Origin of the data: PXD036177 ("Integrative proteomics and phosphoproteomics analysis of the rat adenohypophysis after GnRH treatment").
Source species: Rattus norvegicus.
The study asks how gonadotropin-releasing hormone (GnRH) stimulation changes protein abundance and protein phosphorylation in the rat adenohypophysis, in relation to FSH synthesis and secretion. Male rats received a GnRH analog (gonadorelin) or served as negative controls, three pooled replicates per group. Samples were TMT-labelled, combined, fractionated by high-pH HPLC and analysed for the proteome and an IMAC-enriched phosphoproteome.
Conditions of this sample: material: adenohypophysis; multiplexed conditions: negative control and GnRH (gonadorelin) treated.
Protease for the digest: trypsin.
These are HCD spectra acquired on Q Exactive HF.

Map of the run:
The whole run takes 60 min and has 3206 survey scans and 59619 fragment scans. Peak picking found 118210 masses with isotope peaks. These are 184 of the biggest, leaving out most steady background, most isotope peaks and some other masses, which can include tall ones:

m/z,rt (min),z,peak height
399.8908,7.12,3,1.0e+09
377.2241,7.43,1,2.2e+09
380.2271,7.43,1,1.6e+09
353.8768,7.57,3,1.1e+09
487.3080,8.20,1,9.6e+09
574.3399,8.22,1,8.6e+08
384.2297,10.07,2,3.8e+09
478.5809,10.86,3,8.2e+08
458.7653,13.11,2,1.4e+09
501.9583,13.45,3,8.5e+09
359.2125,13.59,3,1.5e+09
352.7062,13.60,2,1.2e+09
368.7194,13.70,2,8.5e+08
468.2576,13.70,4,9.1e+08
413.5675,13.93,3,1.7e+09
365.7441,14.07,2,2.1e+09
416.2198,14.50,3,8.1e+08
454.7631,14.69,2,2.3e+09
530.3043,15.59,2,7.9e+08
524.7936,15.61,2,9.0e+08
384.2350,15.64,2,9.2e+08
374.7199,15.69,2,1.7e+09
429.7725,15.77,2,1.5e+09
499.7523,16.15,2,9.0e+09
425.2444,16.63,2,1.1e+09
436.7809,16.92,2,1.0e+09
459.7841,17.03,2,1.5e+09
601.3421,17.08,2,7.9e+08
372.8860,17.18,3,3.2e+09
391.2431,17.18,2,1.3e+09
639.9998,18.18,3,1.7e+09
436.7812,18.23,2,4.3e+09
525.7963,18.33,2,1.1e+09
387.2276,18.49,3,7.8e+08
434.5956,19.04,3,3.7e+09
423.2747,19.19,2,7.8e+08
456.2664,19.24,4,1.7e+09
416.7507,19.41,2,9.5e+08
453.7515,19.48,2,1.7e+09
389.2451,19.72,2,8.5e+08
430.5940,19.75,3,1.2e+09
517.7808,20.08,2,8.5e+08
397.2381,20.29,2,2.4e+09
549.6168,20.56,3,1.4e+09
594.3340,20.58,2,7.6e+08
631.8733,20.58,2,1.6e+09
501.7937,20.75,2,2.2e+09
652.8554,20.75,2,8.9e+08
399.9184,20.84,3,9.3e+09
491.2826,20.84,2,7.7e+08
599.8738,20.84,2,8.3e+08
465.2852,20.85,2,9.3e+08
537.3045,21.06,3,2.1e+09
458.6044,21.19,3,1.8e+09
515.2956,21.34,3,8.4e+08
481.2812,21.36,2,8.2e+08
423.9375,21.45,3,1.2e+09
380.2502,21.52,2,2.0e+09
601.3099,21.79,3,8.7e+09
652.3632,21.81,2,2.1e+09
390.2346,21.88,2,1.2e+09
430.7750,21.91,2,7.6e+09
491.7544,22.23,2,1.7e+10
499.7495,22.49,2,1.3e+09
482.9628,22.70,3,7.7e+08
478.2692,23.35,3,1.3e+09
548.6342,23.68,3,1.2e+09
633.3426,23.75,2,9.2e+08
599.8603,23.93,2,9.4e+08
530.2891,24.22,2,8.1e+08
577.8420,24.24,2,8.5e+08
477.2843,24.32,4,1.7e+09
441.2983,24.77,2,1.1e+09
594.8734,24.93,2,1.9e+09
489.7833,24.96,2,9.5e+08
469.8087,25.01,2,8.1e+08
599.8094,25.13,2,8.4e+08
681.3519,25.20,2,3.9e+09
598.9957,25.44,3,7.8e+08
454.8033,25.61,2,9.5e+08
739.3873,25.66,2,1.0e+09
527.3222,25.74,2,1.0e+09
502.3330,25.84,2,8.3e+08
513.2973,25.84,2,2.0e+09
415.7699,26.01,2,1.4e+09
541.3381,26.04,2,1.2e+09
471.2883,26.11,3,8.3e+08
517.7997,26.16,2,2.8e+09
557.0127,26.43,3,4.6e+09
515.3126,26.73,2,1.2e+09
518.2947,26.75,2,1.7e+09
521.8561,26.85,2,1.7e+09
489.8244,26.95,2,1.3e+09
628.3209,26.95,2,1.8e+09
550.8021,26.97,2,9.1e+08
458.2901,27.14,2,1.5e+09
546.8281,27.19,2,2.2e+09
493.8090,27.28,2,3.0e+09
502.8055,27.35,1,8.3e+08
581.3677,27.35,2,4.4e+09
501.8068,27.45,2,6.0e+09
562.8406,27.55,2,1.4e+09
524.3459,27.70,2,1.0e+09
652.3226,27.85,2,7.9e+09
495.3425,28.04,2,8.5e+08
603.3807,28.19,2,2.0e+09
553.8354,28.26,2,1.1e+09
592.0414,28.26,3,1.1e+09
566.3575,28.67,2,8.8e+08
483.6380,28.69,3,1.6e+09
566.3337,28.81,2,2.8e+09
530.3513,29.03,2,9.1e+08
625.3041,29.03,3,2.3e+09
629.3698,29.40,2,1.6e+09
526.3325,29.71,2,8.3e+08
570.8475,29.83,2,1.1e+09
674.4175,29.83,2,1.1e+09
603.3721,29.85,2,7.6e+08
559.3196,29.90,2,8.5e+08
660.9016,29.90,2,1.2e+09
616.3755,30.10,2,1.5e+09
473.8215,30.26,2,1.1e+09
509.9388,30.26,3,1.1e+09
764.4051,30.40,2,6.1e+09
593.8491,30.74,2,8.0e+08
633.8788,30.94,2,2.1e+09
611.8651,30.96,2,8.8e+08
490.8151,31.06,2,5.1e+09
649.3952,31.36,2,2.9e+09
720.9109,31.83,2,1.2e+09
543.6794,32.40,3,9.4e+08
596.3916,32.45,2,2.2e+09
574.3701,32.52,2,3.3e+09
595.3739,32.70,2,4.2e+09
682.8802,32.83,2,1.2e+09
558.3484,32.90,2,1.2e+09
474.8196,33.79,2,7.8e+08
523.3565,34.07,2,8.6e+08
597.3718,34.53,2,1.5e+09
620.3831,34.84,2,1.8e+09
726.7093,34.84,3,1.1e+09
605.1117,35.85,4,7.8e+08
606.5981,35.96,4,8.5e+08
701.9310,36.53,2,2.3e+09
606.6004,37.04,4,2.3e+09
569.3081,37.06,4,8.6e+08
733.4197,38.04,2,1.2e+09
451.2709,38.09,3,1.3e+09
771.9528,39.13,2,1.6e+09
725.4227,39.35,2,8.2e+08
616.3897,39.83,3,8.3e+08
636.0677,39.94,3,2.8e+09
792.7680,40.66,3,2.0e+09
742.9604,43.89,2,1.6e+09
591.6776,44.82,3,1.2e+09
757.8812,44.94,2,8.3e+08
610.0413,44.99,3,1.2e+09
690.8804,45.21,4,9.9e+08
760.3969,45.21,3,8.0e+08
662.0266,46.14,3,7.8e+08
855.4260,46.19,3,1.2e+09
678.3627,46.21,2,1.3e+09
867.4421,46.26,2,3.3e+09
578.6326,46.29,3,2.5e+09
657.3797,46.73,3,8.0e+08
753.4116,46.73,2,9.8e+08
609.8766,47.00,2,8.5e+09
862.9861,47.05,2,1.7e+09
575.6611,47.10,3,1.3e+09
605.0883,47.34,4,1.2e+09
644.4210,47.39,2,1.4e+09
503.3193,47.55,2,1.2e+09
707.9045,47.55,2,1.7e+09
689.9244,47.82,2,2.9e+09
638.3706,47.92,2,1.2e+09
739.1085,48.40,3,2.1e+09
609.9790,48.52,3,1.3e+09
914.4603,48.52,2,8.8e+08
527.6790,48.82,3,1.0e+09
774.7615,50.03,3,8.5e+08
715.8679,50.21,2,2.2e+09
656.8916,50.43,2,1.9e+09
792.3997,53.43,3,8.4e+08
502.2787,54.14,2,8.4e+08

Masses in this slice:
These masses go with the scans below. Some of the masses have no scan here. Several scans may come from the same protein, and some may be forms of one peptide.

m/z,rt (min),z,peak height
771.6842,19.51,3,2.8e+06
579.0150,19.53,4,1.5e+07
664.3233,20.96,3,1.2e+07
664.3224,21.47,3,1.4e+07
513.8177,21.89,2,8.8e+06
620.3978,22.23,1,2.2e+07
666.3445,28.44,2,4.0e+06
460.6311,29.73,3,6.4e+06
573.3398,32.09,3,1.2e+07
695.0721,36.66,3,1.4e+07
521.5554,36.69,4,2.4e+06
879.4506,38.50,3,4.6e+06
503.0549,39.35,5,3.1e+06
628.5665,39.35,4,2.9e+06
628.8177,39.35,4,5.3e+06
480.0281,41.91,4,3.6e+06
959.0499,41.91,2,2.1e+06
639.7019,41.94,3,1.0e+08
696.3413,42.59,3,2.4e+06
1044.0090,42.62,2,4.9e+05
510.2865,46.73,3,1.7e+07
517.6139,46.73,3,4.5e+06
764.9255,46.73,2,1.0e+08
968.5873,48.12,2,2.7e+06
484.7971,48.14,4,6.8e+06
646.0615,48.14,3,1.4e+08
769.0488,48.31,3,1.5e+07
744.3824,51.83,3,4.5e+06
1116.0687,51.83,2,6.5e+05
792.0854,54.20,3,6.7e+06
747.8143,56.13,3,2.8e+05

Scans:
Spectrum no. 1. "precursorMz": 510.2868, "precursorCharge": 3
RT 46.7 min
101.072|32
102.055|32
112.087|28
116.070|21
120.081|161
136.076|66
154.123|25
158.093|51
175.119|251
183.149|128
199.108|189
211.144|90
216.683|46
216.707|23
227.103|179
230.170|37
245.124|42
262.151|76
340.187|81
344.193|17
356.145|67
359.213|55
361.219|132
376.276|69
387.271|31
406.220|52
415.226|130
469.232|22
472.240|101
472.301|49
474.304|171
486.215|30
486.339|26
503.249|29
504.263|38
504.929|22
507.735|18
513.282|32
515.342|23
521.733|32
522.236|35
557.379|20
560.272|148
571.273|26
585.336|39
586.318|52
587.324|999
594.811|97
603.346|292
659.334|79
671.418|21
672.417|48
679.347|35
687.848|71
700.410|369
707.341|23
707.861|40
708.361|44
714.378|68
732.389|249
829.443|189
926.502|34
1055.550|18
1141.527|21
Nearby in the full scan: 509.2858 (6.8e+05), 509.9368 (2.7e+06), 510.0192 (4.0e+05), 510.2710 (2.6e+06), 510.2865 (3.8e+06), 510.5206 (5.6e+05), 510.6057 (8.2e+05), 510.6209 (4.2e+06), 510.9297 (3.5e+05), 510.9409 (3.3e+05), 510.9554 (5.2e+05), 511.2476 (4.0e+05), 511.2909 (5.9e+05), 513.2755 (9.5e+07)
Annotated peaks:
175.119	y1
262.151	y2
361.219	y3
474.304	y4
603.346	y5
732.389	y6
829.443	y7
415.226	y7^2+
359.213	b1
472.301	b2
587.324	b3
700.410	b4
926.502	b6
1055.550	b7
158.093	y1-NH3
245.124	y2-NH3
344.193	y3-NH3
585.336	y5-H2O
586.318	y5-NH3
714.378	y6-H2O
406.220	y7-H2O^2+
672.417	a4
183.149	int(LP-CO)
199.108	int(PE-CO)
211.144	int(LP)
227.103	int(PE)
340.187	int(LPE)
356.145	int(PEE)
469.232	int(LPEE)
102.055	imm E
112.087	imm R-NH3
230.170	tag ion
Peptide: [+229.1629]-ELDLPEELVSR (0.99)

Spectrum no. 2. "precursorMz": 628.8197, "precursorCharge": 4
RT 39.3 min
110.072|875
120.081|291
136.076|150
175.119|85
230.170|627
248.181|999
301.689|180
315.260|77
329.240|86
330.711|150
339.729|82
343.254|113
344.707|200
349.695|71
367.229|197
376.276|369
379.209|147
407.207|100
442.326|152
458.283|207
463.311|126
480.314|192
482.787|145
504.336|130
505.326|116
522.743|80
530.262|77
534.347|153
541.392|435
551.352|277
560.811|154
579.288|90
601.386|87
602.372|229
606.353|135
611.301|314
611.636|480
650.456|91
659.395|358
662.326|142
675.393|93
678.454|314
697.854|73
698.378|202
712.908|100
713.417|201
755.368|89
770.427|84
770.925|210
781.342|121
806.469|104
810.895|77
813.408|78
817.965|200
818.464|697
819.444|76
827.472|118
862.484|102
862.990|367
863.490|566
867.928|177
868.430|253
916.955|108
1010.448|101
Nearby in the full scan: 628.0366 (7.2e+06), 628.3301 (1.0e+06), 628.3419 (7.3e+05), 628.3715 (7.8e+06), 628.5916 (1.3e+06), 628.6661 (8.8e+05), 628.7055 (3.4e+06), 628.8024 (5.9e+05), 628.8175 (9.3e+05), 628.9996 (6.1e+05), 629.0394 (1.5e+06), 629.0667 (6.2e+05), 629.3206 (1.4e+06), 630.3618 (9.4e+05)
Annotated peaks:
175.119	y1
379.209	y3
781.342	y7
1010.448	y9
367.229	b1
480.314	b2
551.352	b3
344.707	b4^2+
560.811	b8^2+
110.072	imm H
120.081	imm F
230.170	tag ion
Peptide: [+229.1629]-HLAHFGIDMLHTQGTEN[+0.9840]GFR picked at isotope +1 (0.35)

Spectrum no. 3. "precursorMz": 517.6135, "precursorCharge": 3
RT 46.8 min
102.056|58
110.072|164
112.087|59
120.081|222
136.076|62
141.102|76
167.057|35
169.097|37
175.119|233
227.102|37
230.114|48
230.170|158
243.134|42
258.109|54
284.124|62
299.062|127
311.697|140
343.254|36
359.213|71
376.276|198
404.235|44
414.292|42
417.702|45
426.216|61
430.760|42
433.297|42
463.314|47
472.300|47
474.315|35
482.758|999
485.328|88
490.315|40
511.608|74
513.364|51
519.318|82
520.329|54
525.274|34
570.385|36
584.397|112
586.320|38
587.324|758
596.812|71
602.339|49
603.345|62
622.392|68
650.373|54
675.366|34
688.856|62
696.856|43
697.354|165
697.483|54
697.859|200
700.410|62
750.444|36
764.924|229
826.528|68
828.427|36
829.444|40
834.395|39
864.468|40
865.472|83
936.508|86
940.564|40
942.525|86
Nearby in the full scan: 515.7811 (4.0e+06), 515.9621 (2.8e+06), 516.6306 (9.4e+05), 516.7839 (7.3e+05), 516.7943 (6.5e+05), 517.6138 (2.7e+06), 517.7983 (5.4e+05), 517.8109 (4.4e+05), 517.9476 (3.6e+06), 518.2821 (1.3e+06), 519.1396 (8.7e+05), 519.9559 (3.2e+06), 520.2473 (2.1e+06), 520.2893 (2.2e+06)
Against scan 1, this peptide measures about 21.98 Da heavier. Recurring here: that scan's b1, b2, b3, b4, y1 and y5. Shifted by that mass, divided by the ion's charge: that scan's y7^2+ to 426.216.
Annotated peaks:
175.119	y1
603.345	y5
426.216	y7^2+
482.758	y8^2+
596.812	y10^2+
359.213	b1
472.300	b2
587.324	b3
700.410	b4
586.320	y5-NH3
834.395	y7-NH3
417.702	y7-NH3^2+
511.608	prec-H2O^3+
243.134	int(EL)
102.056	imm E
112.087	imm R-NH3
230.170	tag ion
Peptide: [+229.1629]-ELDLPEELVSR with a sodium ion in place of a proton (+21.982 Da) (unlocalised) (0.90)

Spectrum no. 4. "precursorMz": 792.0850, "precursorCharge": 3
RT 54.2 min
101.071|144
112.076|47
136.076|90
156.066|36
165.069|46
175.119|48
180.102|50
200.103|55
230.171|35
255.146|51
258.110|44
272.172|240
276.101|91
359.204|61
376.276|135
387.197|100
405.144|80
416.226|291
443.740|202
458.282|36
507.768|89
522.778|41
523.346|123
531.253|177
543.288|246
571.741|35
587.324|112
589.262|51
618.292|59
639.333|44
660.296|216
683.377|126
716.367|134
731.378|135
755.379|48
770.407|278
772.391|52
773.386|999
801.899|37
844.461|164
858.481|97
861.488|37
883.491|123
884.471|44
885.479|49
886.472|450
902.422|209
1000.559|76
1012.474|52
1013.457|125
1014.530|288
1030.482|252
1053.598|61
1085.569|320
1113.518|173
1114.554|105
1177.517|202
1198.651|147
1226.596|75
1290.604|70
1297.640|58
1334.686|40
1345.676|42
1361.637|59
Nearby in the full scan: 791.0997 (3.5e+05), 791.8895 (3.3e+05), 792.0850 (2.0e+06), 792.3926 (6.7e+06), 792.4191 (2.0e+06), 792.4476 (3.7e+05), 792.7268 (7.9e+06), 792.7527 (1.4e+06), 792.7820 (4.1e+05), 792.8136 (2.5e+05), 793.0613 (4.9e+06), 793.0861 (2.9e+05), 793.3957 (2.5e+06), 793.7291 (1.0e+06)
Annotated peaks: none
Peptide: no peptide assigned
Some peaks fit a peptide that may have been co-isolated: [+229.1629]-DLEEGIQALM[+15.9949]QELEDGSPR/3 at m/z 792.39, with y1 175.119, y2 272.172, y3 359.204, y4 416.226, b2 458.282, y5 531.253, b3 587.324, y6 660.296, b4 716.367, b5 773.386, b6 886.472, y8 902.422, b7 1014.530, y9 1030.482, b8 1085.569, y10 1177.517, b9 1198.651, y11 1290.604, y12 1361.637

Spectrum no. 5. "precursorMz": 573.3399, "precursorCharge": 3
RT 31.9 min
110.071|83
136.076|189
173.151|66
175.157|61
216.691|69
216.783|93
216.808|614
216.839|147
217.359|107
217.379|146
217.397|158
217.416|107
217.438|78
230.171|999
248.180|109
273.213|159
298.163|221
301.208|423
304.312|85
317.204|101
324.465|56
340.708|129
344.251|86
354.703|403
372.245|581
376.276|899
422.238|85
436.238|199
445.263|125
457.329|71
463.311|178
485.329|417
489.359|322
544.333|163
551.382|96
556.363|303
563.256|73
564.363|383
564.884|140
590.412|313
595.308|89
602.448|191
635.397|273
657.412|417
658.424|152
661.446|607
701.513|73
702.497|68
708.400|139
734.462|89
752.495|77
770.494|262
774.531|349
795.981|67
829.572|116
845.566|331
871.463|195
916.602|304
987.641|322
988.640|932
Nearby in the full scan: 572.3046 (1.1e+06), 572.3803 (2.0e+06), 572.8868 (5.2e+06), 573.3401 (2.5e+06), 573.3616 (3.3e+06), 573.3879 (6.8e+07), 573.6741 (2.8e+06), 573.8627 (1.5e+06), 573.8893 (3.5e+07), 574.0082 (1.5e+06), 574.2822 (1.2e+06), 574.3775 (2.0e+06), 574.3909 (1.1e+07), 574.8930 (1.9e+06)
Annotated peaks:
376.276	y1
463.311	y2
564.363	y3
635.397	y4
734.462	y5
595.308	b3
298.163	b3^2+
708.400	b4
354.703	b4^2+
871.463	b5
436.238	b5^2+
110.071	imm H
136.076	imm Y
230.171	tag ion
Peptide: [+229.1629]-HNNLYLVATSK[+229.1629] (0.99)

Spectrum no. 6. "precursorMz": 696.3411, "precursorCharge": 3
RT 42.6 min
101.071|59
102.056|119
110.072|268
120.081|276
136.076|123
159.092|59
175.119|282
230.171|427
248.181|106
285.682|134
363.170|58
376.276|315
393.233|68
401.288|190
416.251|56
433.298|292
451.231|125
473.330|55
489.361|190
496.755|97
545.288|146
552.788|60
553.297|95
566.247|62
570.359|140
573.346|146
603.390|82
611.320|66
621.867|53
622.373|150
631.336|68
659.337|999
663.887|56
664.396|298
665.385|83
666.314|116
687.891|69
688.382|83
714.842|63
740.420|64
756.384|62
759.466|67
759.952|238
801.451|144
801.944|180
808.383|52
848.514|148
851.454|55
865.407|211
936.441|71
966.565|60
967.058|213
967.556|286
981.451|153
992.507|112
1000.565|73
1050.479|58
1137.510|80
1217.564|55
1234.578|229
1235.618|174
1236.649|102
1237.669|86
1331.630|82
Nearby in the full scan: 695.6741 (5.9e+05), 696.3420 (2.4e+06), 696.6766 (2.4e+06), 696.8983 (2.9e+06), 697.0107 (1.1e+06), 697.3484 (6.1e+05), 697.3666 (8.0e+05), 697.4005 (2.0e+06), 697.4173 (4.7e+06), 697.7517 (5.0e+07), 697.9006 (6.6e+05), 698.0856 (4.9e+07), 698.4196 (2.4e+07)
Annotated peaks:
175.119	y1
451.231	y3
566.247	y4
808.383	y6
865.407	y7
936.441	y8
1050.479	y9
1137.510	y10
1234.578	y11
1331.630	y12
666.314	y12^2+
714.842	y13^2+
416.251	b1
545.288	b2
659.337	b3
756.384	b4
1217.564	y11-NH3
631.336	a3
102.056	imm E
120.081	imm F
159.092	imm W
230.171	tag ion
Peptide: [+229.1629]-WENPPPSNAGLEDFER (0.99)

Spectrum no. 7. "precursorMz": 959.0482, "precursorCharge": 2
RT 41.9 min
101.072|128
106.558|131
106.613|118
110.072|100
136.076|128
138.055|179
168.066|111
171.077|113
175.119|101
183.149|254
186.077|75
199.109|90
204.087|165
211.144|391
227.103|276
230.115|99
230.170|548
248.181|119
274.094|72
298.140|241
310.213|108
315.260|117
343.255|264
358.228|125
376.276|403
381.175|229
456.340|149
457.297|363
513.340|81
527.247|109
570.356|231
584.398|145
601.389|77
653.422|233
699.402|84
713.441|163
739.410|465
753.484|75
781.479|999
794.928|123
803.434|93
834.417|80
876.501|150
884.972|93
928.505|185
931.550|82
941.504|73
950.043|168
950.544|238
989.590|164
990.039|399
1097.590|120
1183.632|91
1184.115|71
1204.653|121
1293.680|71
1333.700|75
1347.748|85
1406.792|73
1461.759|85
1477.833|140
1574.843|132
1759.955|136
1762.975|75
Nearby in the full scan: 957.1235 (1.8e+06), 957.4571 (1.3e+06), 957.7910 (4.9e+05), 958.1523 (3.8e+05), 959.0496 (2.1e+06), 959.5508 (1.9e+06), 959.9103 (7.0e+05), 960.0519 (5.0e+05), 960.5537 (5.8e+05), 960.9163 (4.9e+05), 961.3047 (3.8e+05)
Annotated peaks:
376.276	y1
513.340	y2
570.356	y3
699.402	y4
928.505	y6
1204.653	y8
1333.700	y9
1461.759	y10
1574.843	y11
343.255	b1
456.340	b2
584.398	b3
713.441	b4
876.501	b5
989.590	b6
1347.748	b9
315.260	a1
950.043	prec-H2O^2+
950.544	prec-NH3^2+
101.072	imm Q
110.072	imm H
136.076	imm Y
230.170	tag ion
Peptide: [+229.1629]-ILQEYITQEGHK[+229.1629] (0.99)

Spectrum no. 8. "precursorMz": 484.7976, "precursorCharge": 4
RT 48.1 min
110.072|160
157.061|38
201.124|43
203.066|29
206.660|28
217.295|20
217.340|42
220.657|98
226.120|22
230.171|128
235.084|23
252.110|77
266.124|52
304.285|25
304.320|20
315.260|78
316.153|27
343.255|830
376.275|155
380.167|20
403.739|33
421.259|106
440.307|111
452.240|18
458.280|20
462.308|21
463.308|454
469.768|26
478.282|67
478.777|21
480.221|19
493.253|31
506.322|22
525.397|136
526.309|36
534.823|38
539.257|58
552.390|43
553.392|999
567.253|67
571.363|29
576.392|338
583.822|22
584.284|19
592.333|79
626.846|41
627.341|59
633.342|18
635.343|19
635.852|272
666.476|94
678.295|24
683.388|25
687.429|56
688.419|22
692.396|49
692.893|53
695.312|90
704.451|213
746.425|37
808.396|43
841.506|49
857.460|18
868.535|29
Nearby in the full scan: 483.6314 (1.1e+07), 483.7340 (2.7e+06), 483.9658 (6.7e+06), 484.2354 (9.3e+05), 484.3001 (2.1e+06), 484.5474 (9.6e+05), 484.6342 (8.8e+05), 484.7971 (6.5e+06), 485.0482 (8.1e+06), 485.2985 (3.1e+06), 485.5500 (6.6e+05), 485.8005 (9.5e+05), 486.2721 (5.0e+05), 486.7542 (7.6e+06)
Annotated peaks:
376.275	y1
463.308	y2
576.392	y3
704.451	y4
841.506	y5
421.259	y5^2+
478.282	y6^2+
534.823	y7^2+
592.333	y8^2+
635.852	y9^2+
692.396	y10^2+
343.255	b1
440.307	b2
553.392	b3
666.476	b4
868.535	b6
687.429	y4-NH3
469.768	y6-NH3^2+
526.309	y7-NH3^2+
583.822	y8-NH3^2+
626.846	y9-H2O^2+
627.341	y9-NH3^2+
683.388	y10-H2O^2+
315.260	a1
525.397	a3
201.124	int(LS)
203.066	int(SD)
252.110	int(NH)
266.124	int(HQ)
316.153	int(LSD)
380.167	int(NHQ)
480.221	int(DLNH)
493.253	int(LNHQ)
110.072	imm H
230.171	tag ion
692.893	y10^2+ isotope
Peptide: [+229.1629]-IPLLSDLNHQISK[+229.1629] (0.99)

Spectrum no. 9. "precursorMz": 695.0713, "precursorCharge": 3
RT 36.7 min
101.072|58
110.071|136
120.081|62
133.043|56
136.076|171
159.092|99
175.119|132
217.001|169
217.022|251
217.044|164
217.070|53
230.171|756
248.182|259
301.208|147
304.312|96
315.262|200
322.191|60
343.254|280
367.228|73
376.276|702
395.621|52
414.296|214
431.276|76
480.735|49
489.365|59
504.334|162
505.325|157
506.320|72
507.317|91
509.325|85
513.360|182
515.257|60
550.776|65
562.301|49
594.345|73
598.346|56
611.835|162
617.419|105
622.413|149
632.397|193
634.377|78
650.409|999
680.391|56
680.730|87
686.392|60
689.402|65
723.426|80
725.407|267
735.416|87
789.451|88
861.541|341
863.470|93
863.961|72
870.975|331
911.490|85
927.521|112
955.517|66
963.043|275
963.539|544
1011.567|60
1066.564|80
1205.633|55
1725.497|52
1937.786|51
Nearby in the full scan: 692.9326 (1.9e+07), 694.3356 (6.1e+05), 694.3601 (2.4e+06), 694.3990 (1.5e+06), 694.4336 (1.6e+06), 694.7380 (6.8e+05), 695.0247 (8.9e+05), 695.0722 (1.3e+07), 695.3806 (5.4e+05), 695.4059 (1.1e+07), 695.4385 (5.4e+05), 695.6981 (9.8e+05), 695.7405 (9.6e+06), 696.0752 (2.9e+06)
Annotated peaks:
376.276	y1
504.334	y2
617.419	y3
861.541	y5
431.276	y5^2+
509.325	y6^2+
789.451	y11^2+
870.975	y12^2+
343.254	b1
506.320	b2
634.377	b3
1066.564	b7
611.835	b8^2+
1205.633	b8-NH3
315.262	a1
689.402	prec-NH3^3+
101.072	imm Q
120.081	imm F
136.076	imm Y
230.171	tag ion
Peptide: [+229.1629]-IYQTTTERPFIQK[+229.1629] (0.99)

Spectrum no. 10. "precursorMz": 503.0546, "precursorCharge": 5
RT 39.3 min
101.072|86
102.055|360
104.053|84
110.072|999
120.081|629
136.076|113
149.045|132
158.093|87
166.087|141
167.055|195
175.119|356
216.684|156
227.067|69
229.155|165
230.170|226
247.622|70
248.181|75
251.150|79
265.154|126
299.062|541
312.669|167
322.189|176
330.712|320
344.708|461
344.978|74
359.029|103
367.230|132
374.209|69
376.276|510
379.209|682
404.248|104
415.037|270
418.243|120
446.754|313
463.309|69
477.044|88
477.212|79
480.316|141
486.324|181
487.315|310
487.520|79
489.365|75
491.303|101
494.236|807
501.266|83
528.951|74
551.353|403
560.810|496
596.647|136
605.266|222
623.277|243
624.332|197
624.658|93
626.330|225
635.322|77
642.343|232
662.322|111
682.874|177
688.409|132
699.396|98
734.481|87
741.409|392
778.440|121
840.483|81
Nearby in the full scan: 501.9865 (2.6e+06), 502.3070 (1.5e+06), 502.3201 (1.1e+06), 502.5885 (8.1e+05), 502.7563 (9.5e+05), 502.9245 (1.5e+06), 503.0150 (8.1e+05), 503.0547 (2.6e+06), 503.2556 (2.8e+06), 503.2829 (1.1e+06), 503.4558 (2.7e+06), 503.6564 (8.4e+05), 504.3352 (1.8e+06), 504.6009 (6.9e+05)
Annotated peaks:
175.119	y1
322.189	y2
379.209	y3
494.236	y4
247.622	y4^2+
623.277	y5
367.230	b1
480.316	b2
551.353	b3
688.409	b4
344.708	b4^2+
418.243	b5^2+
446.754	b6^2+
560.810	b8^2+
374.209	b8^3+
626.330	b9^2+
682.874	b10^2+
501.266	b11^3+
596.647	b14^3+
158.093	y1-NH3
477.212	y4-NH3
605.266	y5-H2O
251.150	int(LH)
101.072	imm Q
102.055	imm E
104.053	imm M
110.072	imm H
120.081	imm F
230.170	tag ion
Peptide: [+229.1629]-HLAHFGIDMLHTQGTEN[+0.9840]GFR (0.90)

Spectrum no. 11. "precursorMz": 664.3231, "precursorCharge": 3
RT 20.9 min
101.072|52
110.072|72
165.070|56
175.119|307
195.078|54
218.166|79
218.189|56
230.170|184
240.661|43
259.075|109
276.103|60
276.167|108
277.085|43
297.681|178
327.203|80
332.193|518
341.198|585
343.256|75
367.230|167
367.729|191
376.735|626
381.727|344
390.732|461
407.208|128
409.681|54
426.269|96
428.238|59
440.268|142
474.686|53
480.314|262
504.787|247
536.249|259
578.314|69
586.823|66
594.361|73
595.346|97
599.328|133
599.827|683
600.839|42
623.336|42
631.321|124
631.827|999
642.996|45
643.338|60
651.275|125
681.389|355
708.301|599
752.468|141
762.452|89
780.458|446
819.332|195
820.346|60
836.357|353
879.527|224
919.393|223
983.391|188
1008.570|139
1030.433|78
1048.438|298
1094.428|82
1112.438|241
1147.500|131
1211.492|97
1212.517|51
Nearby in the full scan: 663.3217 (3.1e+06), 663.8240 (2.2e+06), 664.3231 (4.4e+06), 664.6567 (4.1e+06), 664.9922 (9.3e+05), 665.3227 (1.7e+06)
Annotated peaks:
175.119	y1
276.167	y2
407.208	y3
536.249	y4
651.275	y5
708.301	y6
836.357	y7
983.391	y8
1112.438	y9
343.256	b1
480.314	b2
240.661	b2^2+
594.361	b4
297.681	b4^2+
681.389	b5
341.198	b5^2+
780.458	b6
390.732	b6^2+
879.527	b7
440.268	b7^2+
1008.570	b8
504.787	b8^2+
819.332	y7-NH3
409.681	y7-H2O^2+
919.393	y8-CH4SO
1048.438	y9-CH4SO
1094.428	y9-H2O
1147.500	y10-CH4SO
332.193	b5-H2O^2+
762.452	b6-H2O
381.727	b6-H2O^2+
752.468	a6
259.075	int(EM[+15.9949]-H2O)
276.103	int(M[+15.9949]Q)
277.085	int(EM[+15.9949])
101.072	imm Q
110.072	imm H
230.170	tag ion
Peptide: [+229.1629]-IHGGSVVEM[+15.9949]QGDEMTR (0.99)

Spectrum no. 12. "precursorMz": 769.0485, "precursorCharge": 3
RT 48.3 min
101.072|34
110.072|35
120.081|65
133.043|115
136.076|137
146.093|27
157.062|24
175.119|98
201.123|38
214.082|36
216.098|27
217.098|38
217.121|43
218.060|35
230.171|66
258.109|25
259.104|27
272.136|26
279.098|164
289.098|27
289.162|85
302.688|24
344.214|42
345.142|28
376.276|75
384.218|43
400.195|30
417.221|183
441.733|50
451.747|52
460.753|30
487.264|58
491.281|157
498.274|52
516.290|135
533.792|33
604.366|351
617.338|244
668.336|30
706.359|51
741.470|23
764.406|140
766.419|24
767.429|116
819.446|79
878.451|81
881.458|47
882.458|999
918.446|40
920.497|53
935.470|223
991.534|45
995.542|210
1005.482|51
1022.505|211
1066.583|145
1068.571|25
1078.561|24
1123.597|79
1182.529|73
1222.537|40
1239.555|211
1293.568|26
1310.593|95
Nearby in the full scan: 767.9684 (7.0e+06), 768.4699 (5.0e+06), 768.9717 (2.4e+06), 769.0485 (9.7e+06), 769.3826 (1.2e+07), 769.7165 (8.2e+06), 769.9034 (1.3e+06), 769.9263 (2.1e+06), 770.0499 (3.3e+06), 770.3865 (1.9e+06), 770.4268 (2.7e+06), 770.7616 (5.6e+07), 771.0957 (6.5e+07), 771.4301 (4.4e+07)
Annotated peaks:
175.119	y1
289.162	y2
417.221	y3
516.290	y4
617.338	y5
764.406	y6
878.451	y7
935.470	y8
1022.505	y9
1182.529	y10
1239.555	y11
1310.593	y12
344.214	b1
491.281	b2
604.366	b3
767.429	b4
882.458	b5
995.542	b6
1066.583	b7
1123.597	b8
272.136	y2-NH3
400.195	y3-NH3
918.446	y8-NH3
1005.482	y9-NH3
1222.537	y11-NH3
1293.568	y12-NH3
201.123	int(TV)
218.060	int(GC[+57.0215])
259.104	int(SGN)
279.098	int(YD)
289.098	int(AGC[+57.0215])
101.072	imm Q
120.081	imm F
133.043	imm C(cam)
136.076	imm Y
230.171	tag ion
Peptide: [+229.1629]-NFLYDIAGC[+57.0215]SGNFTVQNR (0.99)

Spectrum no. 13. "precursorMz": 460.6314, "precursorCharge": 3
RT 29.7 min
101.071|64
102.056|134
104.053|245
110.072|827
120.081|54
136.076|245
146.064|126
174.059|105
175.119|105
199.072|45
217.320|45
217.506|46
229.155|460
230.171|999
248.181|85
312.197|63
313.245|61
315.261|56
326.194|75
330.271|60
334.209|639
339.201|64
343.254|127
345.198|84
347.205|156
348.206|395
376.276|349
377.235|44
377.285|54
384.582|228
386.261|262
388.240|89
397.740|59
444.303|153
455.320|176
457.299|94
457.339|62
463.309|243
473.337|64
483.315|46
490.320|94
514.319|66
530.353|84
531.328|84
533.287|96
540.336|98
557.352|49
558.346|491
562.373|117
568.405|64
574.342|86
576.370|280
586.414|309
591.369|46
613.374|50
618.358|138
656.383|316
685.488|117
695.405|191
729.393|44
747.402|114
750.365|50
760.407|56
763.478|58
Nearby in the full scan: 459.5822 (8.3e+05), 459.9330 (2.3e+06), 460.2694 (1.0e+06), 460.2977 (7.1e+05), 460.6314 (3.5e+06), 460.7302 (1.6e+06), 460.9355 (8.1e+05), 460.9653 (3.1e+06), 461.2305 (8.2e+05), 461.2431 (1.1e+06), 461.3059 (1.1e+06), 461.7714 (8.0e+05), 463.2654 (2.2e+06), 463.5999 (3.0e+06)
Annotated peaks:
229.155	y2
586.414	y3
685.488	y4
343.254	b1
457.299	b2
558.346	b3
695.405	b4
348.206	b4^2+
397.740	b5^2+
576.370	b6^2+
568.405	y3-H2O
540.336	b3-H2O
339.201	b4-H2O^2+
315.261	a1
530.353	a3
110.072	imm H
230.171	tag ion
Peptide: [+229.1629]-LNTHVK[+229.1629]PL (0.99)

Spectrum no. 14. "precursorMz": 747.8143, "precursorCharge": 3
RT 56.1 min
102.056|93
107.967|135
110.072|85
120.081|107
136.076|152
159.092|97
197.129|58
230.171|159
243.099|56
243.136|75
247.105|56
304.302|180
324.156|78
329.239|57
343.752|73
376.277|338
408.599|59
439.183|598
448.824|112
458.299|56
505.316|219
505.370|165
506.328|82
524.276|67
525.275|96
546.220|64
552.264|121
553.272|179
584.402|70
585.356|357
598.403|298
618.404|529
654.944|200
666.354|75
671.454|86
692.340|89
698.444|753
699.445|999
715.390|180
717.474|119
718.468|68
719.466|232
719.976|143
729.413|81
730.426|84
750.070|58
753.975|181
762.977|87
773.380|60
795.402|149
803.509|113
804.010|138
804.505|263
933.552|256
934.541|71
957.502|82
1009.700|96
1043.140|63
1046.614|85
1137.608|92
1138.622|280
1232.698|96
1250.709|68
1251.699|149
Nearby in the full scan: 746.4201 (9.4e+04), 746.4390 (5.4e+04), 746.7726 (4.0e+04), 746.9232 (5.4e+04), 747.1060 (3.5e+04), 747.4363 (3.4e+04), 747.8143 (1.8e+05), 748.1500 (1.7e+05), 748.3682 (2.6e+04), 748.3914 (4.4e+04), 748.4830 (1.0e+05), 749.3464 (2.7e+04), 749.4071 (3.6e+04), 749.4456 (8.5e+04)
Annotated peaks:
376.277	y1
505.316	y2
618.404	y3
717.474	y4
804.505	y5
933.552	y6
1046.614	y7
1232.698	y8
329.239	b1
343.752	b2^2+
448.824	b4^2+
1009.700	b5
505.370	b5^2+
598.403	b6^2+
654.944	b7^2+
719.466	b8^2+
762.977	b9^2+
753.975	b9-H2O^2+
803.509	b10-H2O^2+
804.010	b10-NH3^2+
102.056	imm E
159.092	imm W
230.171	tag ion
Peptide: [+229.1629]-VK[+229.1629]PLIWIESVIEK[+229.1629] (0.99)

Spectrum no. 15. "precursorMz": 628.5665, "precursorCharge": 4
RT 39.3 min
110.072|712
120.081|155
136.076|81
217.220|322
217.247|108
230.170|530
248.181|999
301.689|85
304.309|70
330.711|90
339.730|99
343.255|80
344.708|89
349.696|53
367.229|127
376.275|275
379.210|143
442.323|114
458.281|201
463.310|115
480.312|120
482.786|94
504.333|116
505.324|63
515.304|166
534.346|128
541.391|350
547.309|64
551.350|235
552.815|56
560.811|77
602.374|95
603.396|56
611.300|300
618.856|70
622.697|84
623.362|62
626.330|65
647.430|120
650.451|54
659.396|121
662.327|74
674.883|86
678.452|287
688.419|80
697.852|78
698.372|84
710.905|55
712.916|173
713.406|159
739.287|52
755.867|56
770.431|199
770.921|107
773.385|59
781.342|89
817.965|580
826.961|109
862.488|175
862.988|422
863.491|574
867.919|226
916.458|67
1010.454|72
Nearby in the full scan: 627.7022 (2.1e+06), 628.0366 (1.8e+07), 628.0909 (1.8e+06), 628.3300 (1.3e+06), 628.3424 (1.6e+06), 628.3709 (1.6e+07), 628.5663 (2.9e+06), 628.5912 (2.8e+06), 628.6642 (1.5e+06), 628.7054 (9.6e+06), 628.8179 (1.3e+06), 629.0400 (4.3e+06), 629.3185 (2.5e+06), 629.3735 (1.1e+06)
The same neutral mass as scan 10, in a different charge state and at about the same time. Recurring here: scan 10's b1, b2, b3, b4^2+, b8^2+, b9^2+ and y3.
Annotated peaks:
379.210	y3
781.342	y7
1010.454	y9
367.229	b1
480.312	b2
551.350	b3
344.708	b4^2+
560.811	b8^2+
626.330	b9^2+
110.072	imm H
120.081	imm F
230.170	tag ion
Peptide: [+229.1629]-HLAHFGIDMLHTQGTEN[+0.9840]GFR (0.80)

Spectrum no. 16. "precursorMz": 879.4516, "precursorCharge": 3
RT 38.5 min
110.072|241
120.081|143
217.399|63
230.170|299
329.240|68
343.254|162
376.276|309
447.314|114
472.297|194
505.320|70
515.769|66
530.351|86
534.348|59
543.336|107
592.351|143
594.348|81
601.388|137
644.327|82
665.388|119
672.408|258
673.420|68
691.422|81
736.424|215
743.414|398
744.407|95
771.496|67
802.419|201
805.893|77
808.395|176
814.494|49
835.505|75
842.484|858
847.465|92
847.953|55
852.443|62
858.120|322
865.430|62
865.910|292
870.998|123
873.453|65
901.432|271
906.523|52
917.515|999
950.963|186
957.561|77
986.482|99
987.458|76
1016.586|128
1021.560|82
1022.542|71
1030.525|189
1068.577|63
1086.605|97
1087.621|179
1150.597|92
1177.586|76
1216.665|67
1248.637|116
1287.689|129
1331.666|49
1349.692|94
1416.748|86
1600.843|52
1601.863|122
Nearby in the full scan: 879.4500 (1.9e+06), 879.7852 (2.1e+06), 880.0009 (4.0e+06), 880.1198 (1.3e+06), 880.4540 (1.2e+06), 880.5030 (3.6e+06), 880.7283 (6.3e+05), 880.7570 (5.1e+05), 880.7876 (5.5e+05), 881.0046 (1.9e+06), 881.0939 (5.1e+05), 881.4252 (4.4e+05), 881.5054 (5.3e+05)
Annotated peaks: none
Peptide: none found

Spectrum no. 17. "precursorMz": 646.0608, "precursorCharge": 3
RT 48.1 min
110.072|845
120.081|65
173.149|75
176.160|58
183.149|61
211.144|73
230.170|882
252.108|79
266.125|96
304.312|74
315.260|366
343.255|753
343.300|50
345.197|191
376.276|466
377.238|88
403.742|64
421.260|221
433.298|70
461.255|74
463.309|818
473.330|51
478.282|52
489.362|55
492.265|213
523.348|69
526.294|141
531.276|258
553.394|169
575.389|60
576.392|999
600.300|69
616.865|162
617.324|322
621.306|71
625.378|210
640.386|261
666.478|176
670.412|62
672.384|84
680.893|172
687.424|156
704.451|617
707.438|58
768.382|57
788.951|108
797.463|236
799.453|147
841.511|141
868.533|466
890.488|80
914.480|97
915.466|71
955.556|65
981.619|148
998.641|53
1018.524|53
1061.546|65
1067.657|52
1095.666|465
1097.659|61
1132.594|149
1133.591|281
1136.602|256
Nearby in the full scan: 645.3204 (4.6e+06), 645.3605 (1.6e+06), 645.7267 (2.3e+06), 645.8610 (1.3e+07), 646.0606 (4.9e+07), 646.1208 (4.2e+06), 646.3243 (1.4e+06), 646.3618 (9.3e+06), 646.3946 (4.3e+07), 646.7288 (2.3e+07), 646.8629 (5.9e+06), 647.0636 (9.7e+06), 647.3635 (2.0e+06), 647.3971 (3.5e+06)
Same neutral mass as scan 8, in a different charge state and at about the same time. The peaks in common include that scan's b6, y1, y2, y3, y4, y5, y5^2+ and y6^2+.
Annotated peaks:
376.276	y1
463.309	y2
576.392	y3
704.451	y4
841.511	y5
421.260	y5^2+
955.556	y6
478.282	y6^2+
797.463	y12^2+
343.255	b1
553.394	b3
666.478	b4
868.533	b6
981.619	b7
1095.666	b8
616.865	b9^2+
680.893	b10^2+
687.424	y4-NH3
788.951	y12-NH3^2+
672.384	b10-NH3^2+
315.260	a1
640.386	prec-NH3^3+
183.149	int(PL-CO)
211.144	int(PL)
252.108	int(NH)
266.125	int(HQ)
110.072	imm H
230.170	tag ion
Peptide: [+229.1629]-IPLLSDLNHQISK[+229.1629] (0.99)

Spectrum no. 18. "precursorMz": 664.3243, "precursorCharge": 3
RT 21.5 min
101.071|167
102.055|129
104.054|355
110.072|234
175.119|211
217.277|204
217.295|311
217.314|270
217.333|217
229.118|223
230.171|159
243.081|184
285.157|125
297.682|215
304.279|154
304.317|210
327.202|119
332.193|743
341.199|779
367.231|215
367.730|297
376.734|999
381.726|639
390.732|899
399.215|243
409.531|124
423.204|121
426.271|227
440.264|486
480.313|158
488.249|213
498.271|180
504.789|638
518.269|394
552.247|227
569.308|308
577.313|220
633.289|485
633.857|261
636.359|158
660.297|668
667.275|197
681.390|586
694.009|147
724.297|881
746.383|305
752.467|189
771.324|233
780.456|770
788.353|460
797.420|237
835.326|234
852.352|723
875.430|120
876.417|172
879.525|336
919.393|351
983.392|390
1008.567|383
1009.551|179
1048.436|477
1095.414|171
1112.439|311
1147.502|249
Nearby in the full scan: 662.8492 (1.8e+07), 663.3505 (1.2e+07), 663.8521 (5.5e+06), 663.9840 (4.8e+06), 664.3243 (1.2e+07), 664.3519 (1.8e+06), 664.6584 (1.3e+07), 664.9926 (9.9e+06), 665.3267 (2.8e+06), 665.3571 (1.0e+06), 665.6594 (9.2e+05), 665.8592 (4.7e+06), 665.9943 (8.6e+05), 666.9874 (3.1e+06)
The same precursor as scan 11. A modification may sit on another residue here, which would move the fragments between the two sites. Recurring here: that scan's b6^2+, b7, b7^2+, b8, b8^2+, y1, y8 and y9.
Annotated peaks:
175.119	y1
423.204	y3
552.247	y4
667.275	y5
724.297	y6
852.352	y7
983.392	y8
1112.439	y9
480.313	b2
297.682	b4^2+
681.390	b5
341.199	b5^2+
780.456	b6
390.732	b6^2+
879.525	b7
440.264	b7^2+
1008.567	b8
504.789	b8^2+
488.249	y4-CH4SO
660.297	y6-CH4SO
788.353	y7-CH4SO
835.326	y7-NH3
919.393	y8-CH4SO
1048.436	y9-CH4SO
1095.414	y9-NH3
1147.502	y10-CH4SO
332.193	b5-H2O^2+
381.726	b6-H2O^2+
229.118	int(VE)
101.071	imm Q
102.055	imm E
104.054	imm M
110.072	imm H
230.171	tag ion
Peptide: [+229.1629]-IHGGSVVEMQGDEM[+15.9949]TR (0.98)

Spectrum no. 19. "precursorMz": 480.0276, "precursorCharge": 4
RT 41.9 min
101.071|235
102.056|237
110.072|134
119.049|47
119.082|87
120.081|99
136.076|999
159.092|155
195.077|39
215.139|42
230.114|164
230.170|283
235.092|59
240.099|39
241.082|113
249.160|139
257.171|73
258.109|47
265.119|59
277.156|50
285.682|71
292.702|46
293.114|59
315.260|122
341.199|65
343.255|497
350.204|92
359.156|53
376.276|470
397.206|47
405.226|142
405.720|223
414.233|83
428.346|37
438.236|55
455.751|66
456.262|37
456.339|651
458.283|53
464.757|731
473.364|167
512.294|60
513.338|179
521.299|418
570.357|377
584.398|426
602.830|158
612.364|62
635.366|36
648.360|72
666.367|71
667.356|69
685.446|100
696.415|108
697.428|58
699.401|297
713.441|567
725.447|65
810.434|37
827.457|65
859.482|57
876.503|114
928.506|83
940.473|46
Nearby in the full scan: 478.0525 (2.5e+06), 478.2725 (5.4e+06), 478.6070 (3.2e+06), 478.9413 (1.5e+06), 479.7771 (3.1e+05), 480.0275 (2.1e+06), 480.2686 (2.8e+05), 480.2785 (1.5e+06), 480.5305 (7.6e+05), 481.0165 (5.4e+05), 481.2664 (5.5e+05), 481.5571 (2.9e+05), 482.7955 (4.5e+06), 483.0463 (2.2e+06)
Same neutral mass as scan 7, at another charge and at about the same time. Shared peaks include that scan's b3, b4, b5, y1, y2, y3, y4 and y6.
Annotated peaks:
376.276	y1
513.338	y2
257.171	y2^2+
570.357	y3
285.682	y3^2+
699.401	y4
350.204	y4^2+
827.457	y5
414.233	y5^2+
928.506	y6
464.757	y6^2+
521.299	y7^2+
602.830	y8^2+
667.356	y9^2+
343.255	b1
456.339	b2
584.398	b3
713.441	b4
876.503	b5
341.199	y4-H2O^2+
810.434	y5-NH3
405.226	y5-H2O^2+
405.720	y5-NH3^2+
455.751	y6-H2O^2+
512.294	y7-H2O^2+
696.415	b4-NH3
859.482	b5-NH3
315.260	a1
428.346	a2
685.446	a4
215.139	int(IT)
230.114	int(TQ)
240.099	int(QE-H2O)
249.160	int(YI-CO)
258.109	int(QE)
265.119	int(EY-CO)
277.156	int(YI)
293.114	int(EY)
359.156	int(TQE)
101.071	imm Q
102.056	imm E
110.072	imm H
136.076	imm Y
230.170	tag ion
Peptide: [+229.1629]-ILQEYITQEGHK[+229.1629] (0.99)

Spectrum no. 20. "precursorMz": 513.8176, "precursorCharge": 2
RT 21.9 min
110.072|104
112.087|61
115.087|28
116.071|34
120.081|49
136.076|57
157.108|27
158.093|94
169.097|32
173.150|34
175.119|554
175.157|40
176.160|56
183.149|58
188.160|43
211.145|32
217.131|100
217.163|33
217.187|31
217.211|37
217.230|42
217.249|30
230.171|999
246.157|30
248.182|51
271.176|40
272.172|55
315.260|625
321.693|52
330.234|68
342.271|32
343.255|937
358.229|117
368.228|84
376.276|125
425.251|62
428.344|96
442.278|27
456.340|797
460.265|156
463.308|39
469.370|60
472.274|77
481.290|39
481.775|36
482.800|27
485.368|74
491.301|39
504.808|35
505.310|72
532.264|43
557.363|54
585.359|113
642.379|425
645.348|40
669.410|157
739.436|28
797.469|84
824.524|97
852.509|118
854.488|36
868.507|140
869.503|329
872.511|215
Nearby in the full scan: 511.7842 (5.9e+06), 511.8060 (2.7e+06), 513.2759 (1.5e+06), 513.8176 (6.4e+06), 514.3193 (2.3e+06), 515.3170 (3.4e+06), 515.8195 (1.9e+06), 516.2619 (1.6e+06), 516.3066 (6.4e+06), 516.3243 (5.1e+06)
Annotated peaks:
175.119	y1
442.278	y4
669.410	y7
358.229	b1
472.274	b3
585.359	b4
642.379	b5
739.436	b6
852.509	b7
157.108	y1-H2O
158.093	y1-NH3
271.176	y2-NH3
368.228	y3-NH3
425.251	y4-NH3
330.234	a1
557.363	a4
824.524	a7
504.808	prec-H2O^2+
505.310	prec-NH3^2+
112.087	imm R-NH3
230.171	tag ion
Peptide: [+229.1629]-QGGLGPIR (0.99)

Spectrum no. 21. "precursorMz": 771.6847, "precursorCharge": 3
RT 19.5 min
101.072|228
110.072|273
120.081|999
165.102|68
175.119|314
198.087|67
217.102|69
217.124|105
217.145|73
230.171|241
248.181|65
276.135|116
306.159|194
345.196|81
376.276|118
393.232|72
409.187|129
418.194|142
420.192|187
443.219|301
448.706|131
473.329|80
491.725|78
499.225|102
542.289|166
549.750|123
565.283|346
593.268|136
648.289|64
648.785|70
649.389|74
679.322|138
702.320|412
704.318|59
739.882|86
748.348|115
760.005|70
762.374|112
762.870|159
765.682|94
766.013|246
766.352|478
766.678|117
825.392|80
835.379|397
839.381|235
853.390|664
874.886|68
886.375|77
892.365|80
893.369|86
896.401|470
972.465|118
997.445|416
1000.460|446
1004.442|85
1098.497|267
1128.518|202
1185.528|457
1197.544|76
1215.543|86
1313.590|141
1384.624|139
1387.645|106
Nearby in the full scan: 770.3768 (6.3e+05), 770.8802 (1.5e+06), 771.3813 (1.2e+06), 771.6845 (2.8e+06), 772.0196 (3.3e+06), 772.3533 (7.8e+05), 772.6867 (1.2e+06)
Annotated peaks:
175.119	y1
306.159	y2
443.219	y3
542.289	y4
702.320	y5
839.381	y6
420.192	y6^2+
896.401	y7
448.706	y7^2+
997.445	y8
499.225	y8^2+
1098.497	y9
549.750	y9^2+
1185.528	y10
593.268	y10^2+
1313.590	y11
874.886	y16^2+
393.232	b1
565.283	b3
679.322	b5
766.352	b6
853.390	b7
1000.460	b8
1128.518	b9
1215.543	b10
886.375	b15^2+
1004.442	b17^2+
648.289	y11-H2O^2+
648.785	y11-NH3^2+
748.348	b6-H2O
835.379	b7-H2O
1197.544	b10-H2O
825.392	a7
972.465	a8
765.682	prec-H2O^3+
766.013	prec-NH3^3+
276.135	int(FQ)
418.194	int(QSTT)
101.072	imm Q
110.072	imm H
120.081	imm F
230.171	tag ion
Peptide: [+229.1629]-YGDGGSSFQSTTGHC[+57.0215]VHMR (0.99)

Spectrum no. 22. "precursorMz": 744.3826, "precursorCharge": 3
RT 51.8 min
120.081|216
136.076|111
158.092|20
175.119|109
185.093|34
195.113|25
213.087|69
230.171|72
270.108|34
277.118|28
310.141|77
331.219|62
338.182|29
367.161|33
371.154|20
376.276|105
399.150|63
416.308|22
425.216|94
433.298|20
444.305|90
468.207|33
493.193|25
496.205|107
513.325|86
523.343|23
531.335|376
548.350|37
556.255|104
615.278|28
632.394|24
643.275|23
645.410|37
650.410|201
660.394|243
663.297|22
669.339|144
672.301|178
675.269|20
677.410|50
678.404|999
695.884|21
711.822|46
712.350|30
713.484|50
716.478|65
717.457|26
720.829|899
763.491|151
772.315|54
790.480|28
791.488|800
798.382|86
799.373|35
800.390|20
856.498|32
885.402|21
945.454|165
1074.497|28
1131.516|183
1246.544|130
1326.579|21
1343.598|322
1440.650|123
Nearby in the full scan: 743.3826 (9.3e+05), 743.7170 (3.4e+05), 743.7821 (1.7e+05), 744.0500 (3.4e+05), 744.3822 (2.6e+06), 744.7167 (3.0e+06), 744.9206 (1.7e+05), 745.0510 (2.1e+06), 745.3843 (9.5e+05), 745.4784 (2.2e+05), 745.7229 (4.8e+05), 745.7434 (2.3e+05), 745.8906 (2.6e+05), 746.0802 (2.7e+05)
Annotated peaks:
175.119	y1
338.182	y2
425.216	y3
556.255	y4
669.339	y5
798.382	y6
945.454	y7
1074.497	y8
1131.516	y9
1246.544	y10
1343.598	y11
672.301	y11^2+
1440.650	y12
720.829	y12^2+
331.219	b1
444.305	b2
531.335	b3
678.404	b4
791.488	b5
158.092	y1-NH3
1326.579	y11-NH3
663.297	y11-H2O^2+
711.822	y12-H2O^2+
513.325	b3-H2O
660.394	b4-H2O
416.308	a2
650.410	a4
763.491	a5
185.093	int(PD-CO)
195.113	int(PP)
213.087	int(PD)
270.108	int(PDG)
277.118	int(EF)
310.141	int(PPD)
367.161	int(PPDG)
399.150	int(PDGE)
496.205	int(PPDGE)
643.275	int(PPDGEF)
120.081	imm F
136.076	imm Y
230.171	tag ion
Peptide: [+229.1629]-TISFIPPDGEFELMSYR (0.99)

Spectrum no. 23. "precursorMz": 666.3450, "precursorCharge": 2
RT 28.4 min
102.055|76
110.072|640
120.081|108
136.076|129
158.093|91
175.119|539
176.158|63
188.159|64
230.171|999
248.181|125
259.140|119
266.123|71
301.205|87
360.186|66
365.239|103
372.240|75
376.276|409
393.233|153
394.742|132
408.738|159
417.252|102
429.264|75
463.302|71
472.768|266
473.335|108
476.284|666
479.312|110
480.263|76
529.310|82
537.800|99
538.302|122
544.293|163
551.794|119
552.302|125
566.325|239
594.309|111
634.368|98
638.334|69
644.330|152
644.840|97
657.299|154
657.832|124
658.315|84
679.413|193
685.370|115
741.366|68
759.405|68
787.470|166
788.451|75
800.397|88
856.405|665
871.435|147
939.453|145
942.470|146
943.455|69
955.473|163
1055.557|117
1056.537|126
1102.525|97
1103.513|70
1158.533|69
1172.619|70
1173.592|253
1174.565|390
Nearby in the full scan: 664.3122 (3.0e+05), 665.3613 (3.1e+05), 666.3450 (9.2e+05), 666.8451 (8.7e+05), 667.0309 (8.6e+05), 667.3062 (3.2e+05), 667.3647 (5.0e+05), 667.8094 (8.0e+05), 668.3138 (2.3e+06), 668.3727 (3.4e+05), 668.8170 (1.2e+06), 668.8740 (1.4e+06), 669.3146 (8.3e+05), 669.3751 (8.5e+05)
Annotated peaks:
175.119	y1
476.284	y4
939.453	y8
393.233	b1
480.263	b2
594.309	b3
856.405	b5
955.473	b6
158.093	y1-NH3
259.140	y2-NH3
360.186	y3-NH3
365.239	a1
657.832	prec-NH3^2+
120.081	imm F
136.076	imm Y
230.171	tag ion
Peptide: [+229.1629]-YSNFDVTTR (0.99)

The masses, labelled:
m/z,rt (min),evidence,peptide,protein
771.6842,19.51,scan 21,[+229.1629]-YGDGGSSFQSTTGHC[+57.0215]VHMR,Hnrnph2
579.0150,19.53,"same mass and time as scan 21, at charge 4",[+229.1629]-YGDGGSSFQSTTGHC[+57.0215]VHMR,Hnrnph2
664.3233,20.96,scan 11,[+229.1629]-IHGGSVVEM[+15.9949]QGDEMTR,Idh1
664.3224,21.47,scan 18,[+229.1629]-IHGGSVVEMQGDEM[+15.9949]TR,Idh1
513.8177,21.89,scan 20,[+229.1629]-QGGLGPIR,Prdx4
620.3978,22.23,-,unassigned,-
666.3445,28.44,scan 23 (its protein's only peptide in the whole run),[+229.1629]-YSNFDVTTR,Ids (rests on one peptide)
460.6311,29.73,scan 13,[+229.1629]-LNTHVK[+229.1629]PL,Ap1m1
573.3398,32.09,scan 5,[+229.1629]-HNNLYLVATSK[+229.1629],Ap1m1
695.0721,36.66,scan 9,[+229.1629]-IYQTTTERPFIQK[+229.1629],Atg5
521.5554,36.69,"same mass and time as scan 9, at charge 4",[+229.1629]-IYQTTTERPFIQK[+229.1629],Atg5
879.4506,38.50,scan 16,unassigned,-
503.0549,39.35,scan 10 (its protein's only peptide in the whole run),[+229.1629]-HLAHFGIDMLHTQGTEN[+0.9840]GFR,Usp13 (rests on one peptide)
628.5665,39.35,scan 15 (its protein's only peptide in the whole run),[+229.1629]-HLAHFGIDMLHTQGTEN[+0.9840]GFR (uncertain),"Usp13, if the peptide is right (rests on one peptide)"
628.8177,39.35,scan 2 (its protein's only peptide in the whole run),[+229.1629]-HLAHFGIDMLHTQGTEN[+0.9840]GFR picked at isotope +1 (only a guess),"Usp13, if the peptide is right (rests on one peptide)"
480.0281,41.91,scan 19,[+229.1629]-ILQEYITQEGHK[+229.1629],Ap1m1
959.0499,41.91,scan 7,[+229.1629]-ILQEYITQEGHK[+229.1629],Ap1m1
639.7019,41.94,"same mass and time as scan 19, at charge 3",[+229.1629]-ILQEYITQEGHK[+229.1629],Ap1m1
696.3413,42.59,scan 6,[+229.1629]-WENPPPSNAGLEDFER,Prkacb
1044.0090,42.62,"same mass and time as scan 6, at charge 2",[+229.1629]-WENPPPSNAGLEDFER,Prkacb
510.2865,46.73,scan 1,[+229.1629]-ELDLPEELVSR,Gmps
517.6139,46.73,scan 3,[+229.1629]-ELDLPEELVSR + a sodium ion in place of a proton (+21.982 Da) (site open),Gmps
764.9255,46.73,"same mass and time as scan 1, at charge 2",[+229.1629]-ELDLPEELVSR,Gmps
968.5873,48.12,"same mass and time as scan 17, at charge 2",[+229.1629]-IPLLSDLNHQISK[+229.1629],Prdx4
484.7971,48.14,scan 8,[+229.1629]-IPLLSDLNHQISK[+229.1629],Prdx4
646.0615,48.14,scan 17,[+229.1629]-IPLLSDLNHQISK[+229.1629],Prdx4
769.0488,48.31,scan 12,[+229.1629]-NFLYDIAGC[+57.0215]SGNFTVQNR,Gmps
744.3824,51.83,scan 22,[+229.1629]-TISFIPPDGEFELMSYR,Ap1m1
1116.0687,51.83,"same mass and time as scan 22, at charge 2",[+229.1629]-TISFIPPDGEFELMSYR,Ap1m1
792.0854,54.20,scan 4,unassigned,-
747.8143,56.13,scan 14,[+229.1629]-VK[+229.1629]PLIWIESVIEK[+229.1629],Ap1m1

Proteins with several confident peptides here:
- Scans 1, 3 and 12: 2 peptides of GMP synthase [glutamine-hydrolyzing] (Gmps, Q4V7C6). These scans cover residues 205-222 and 425-435 of its 693 residues.
- Scans 5, 7, 13, 14, 19 and 22: 5 peptides of AP-1 complex subunit mu-1 (Ap1m1, Q32Q06). These scans cover residues 62-72, 130-141 and 252-285 of its 423 residues.
- Scans 8, 17 and 20: 2 peptides of Peroxiredoxin-4 (Prdx4, Q9Z0V5). These scans cover residues 168-188 of its 273 residues.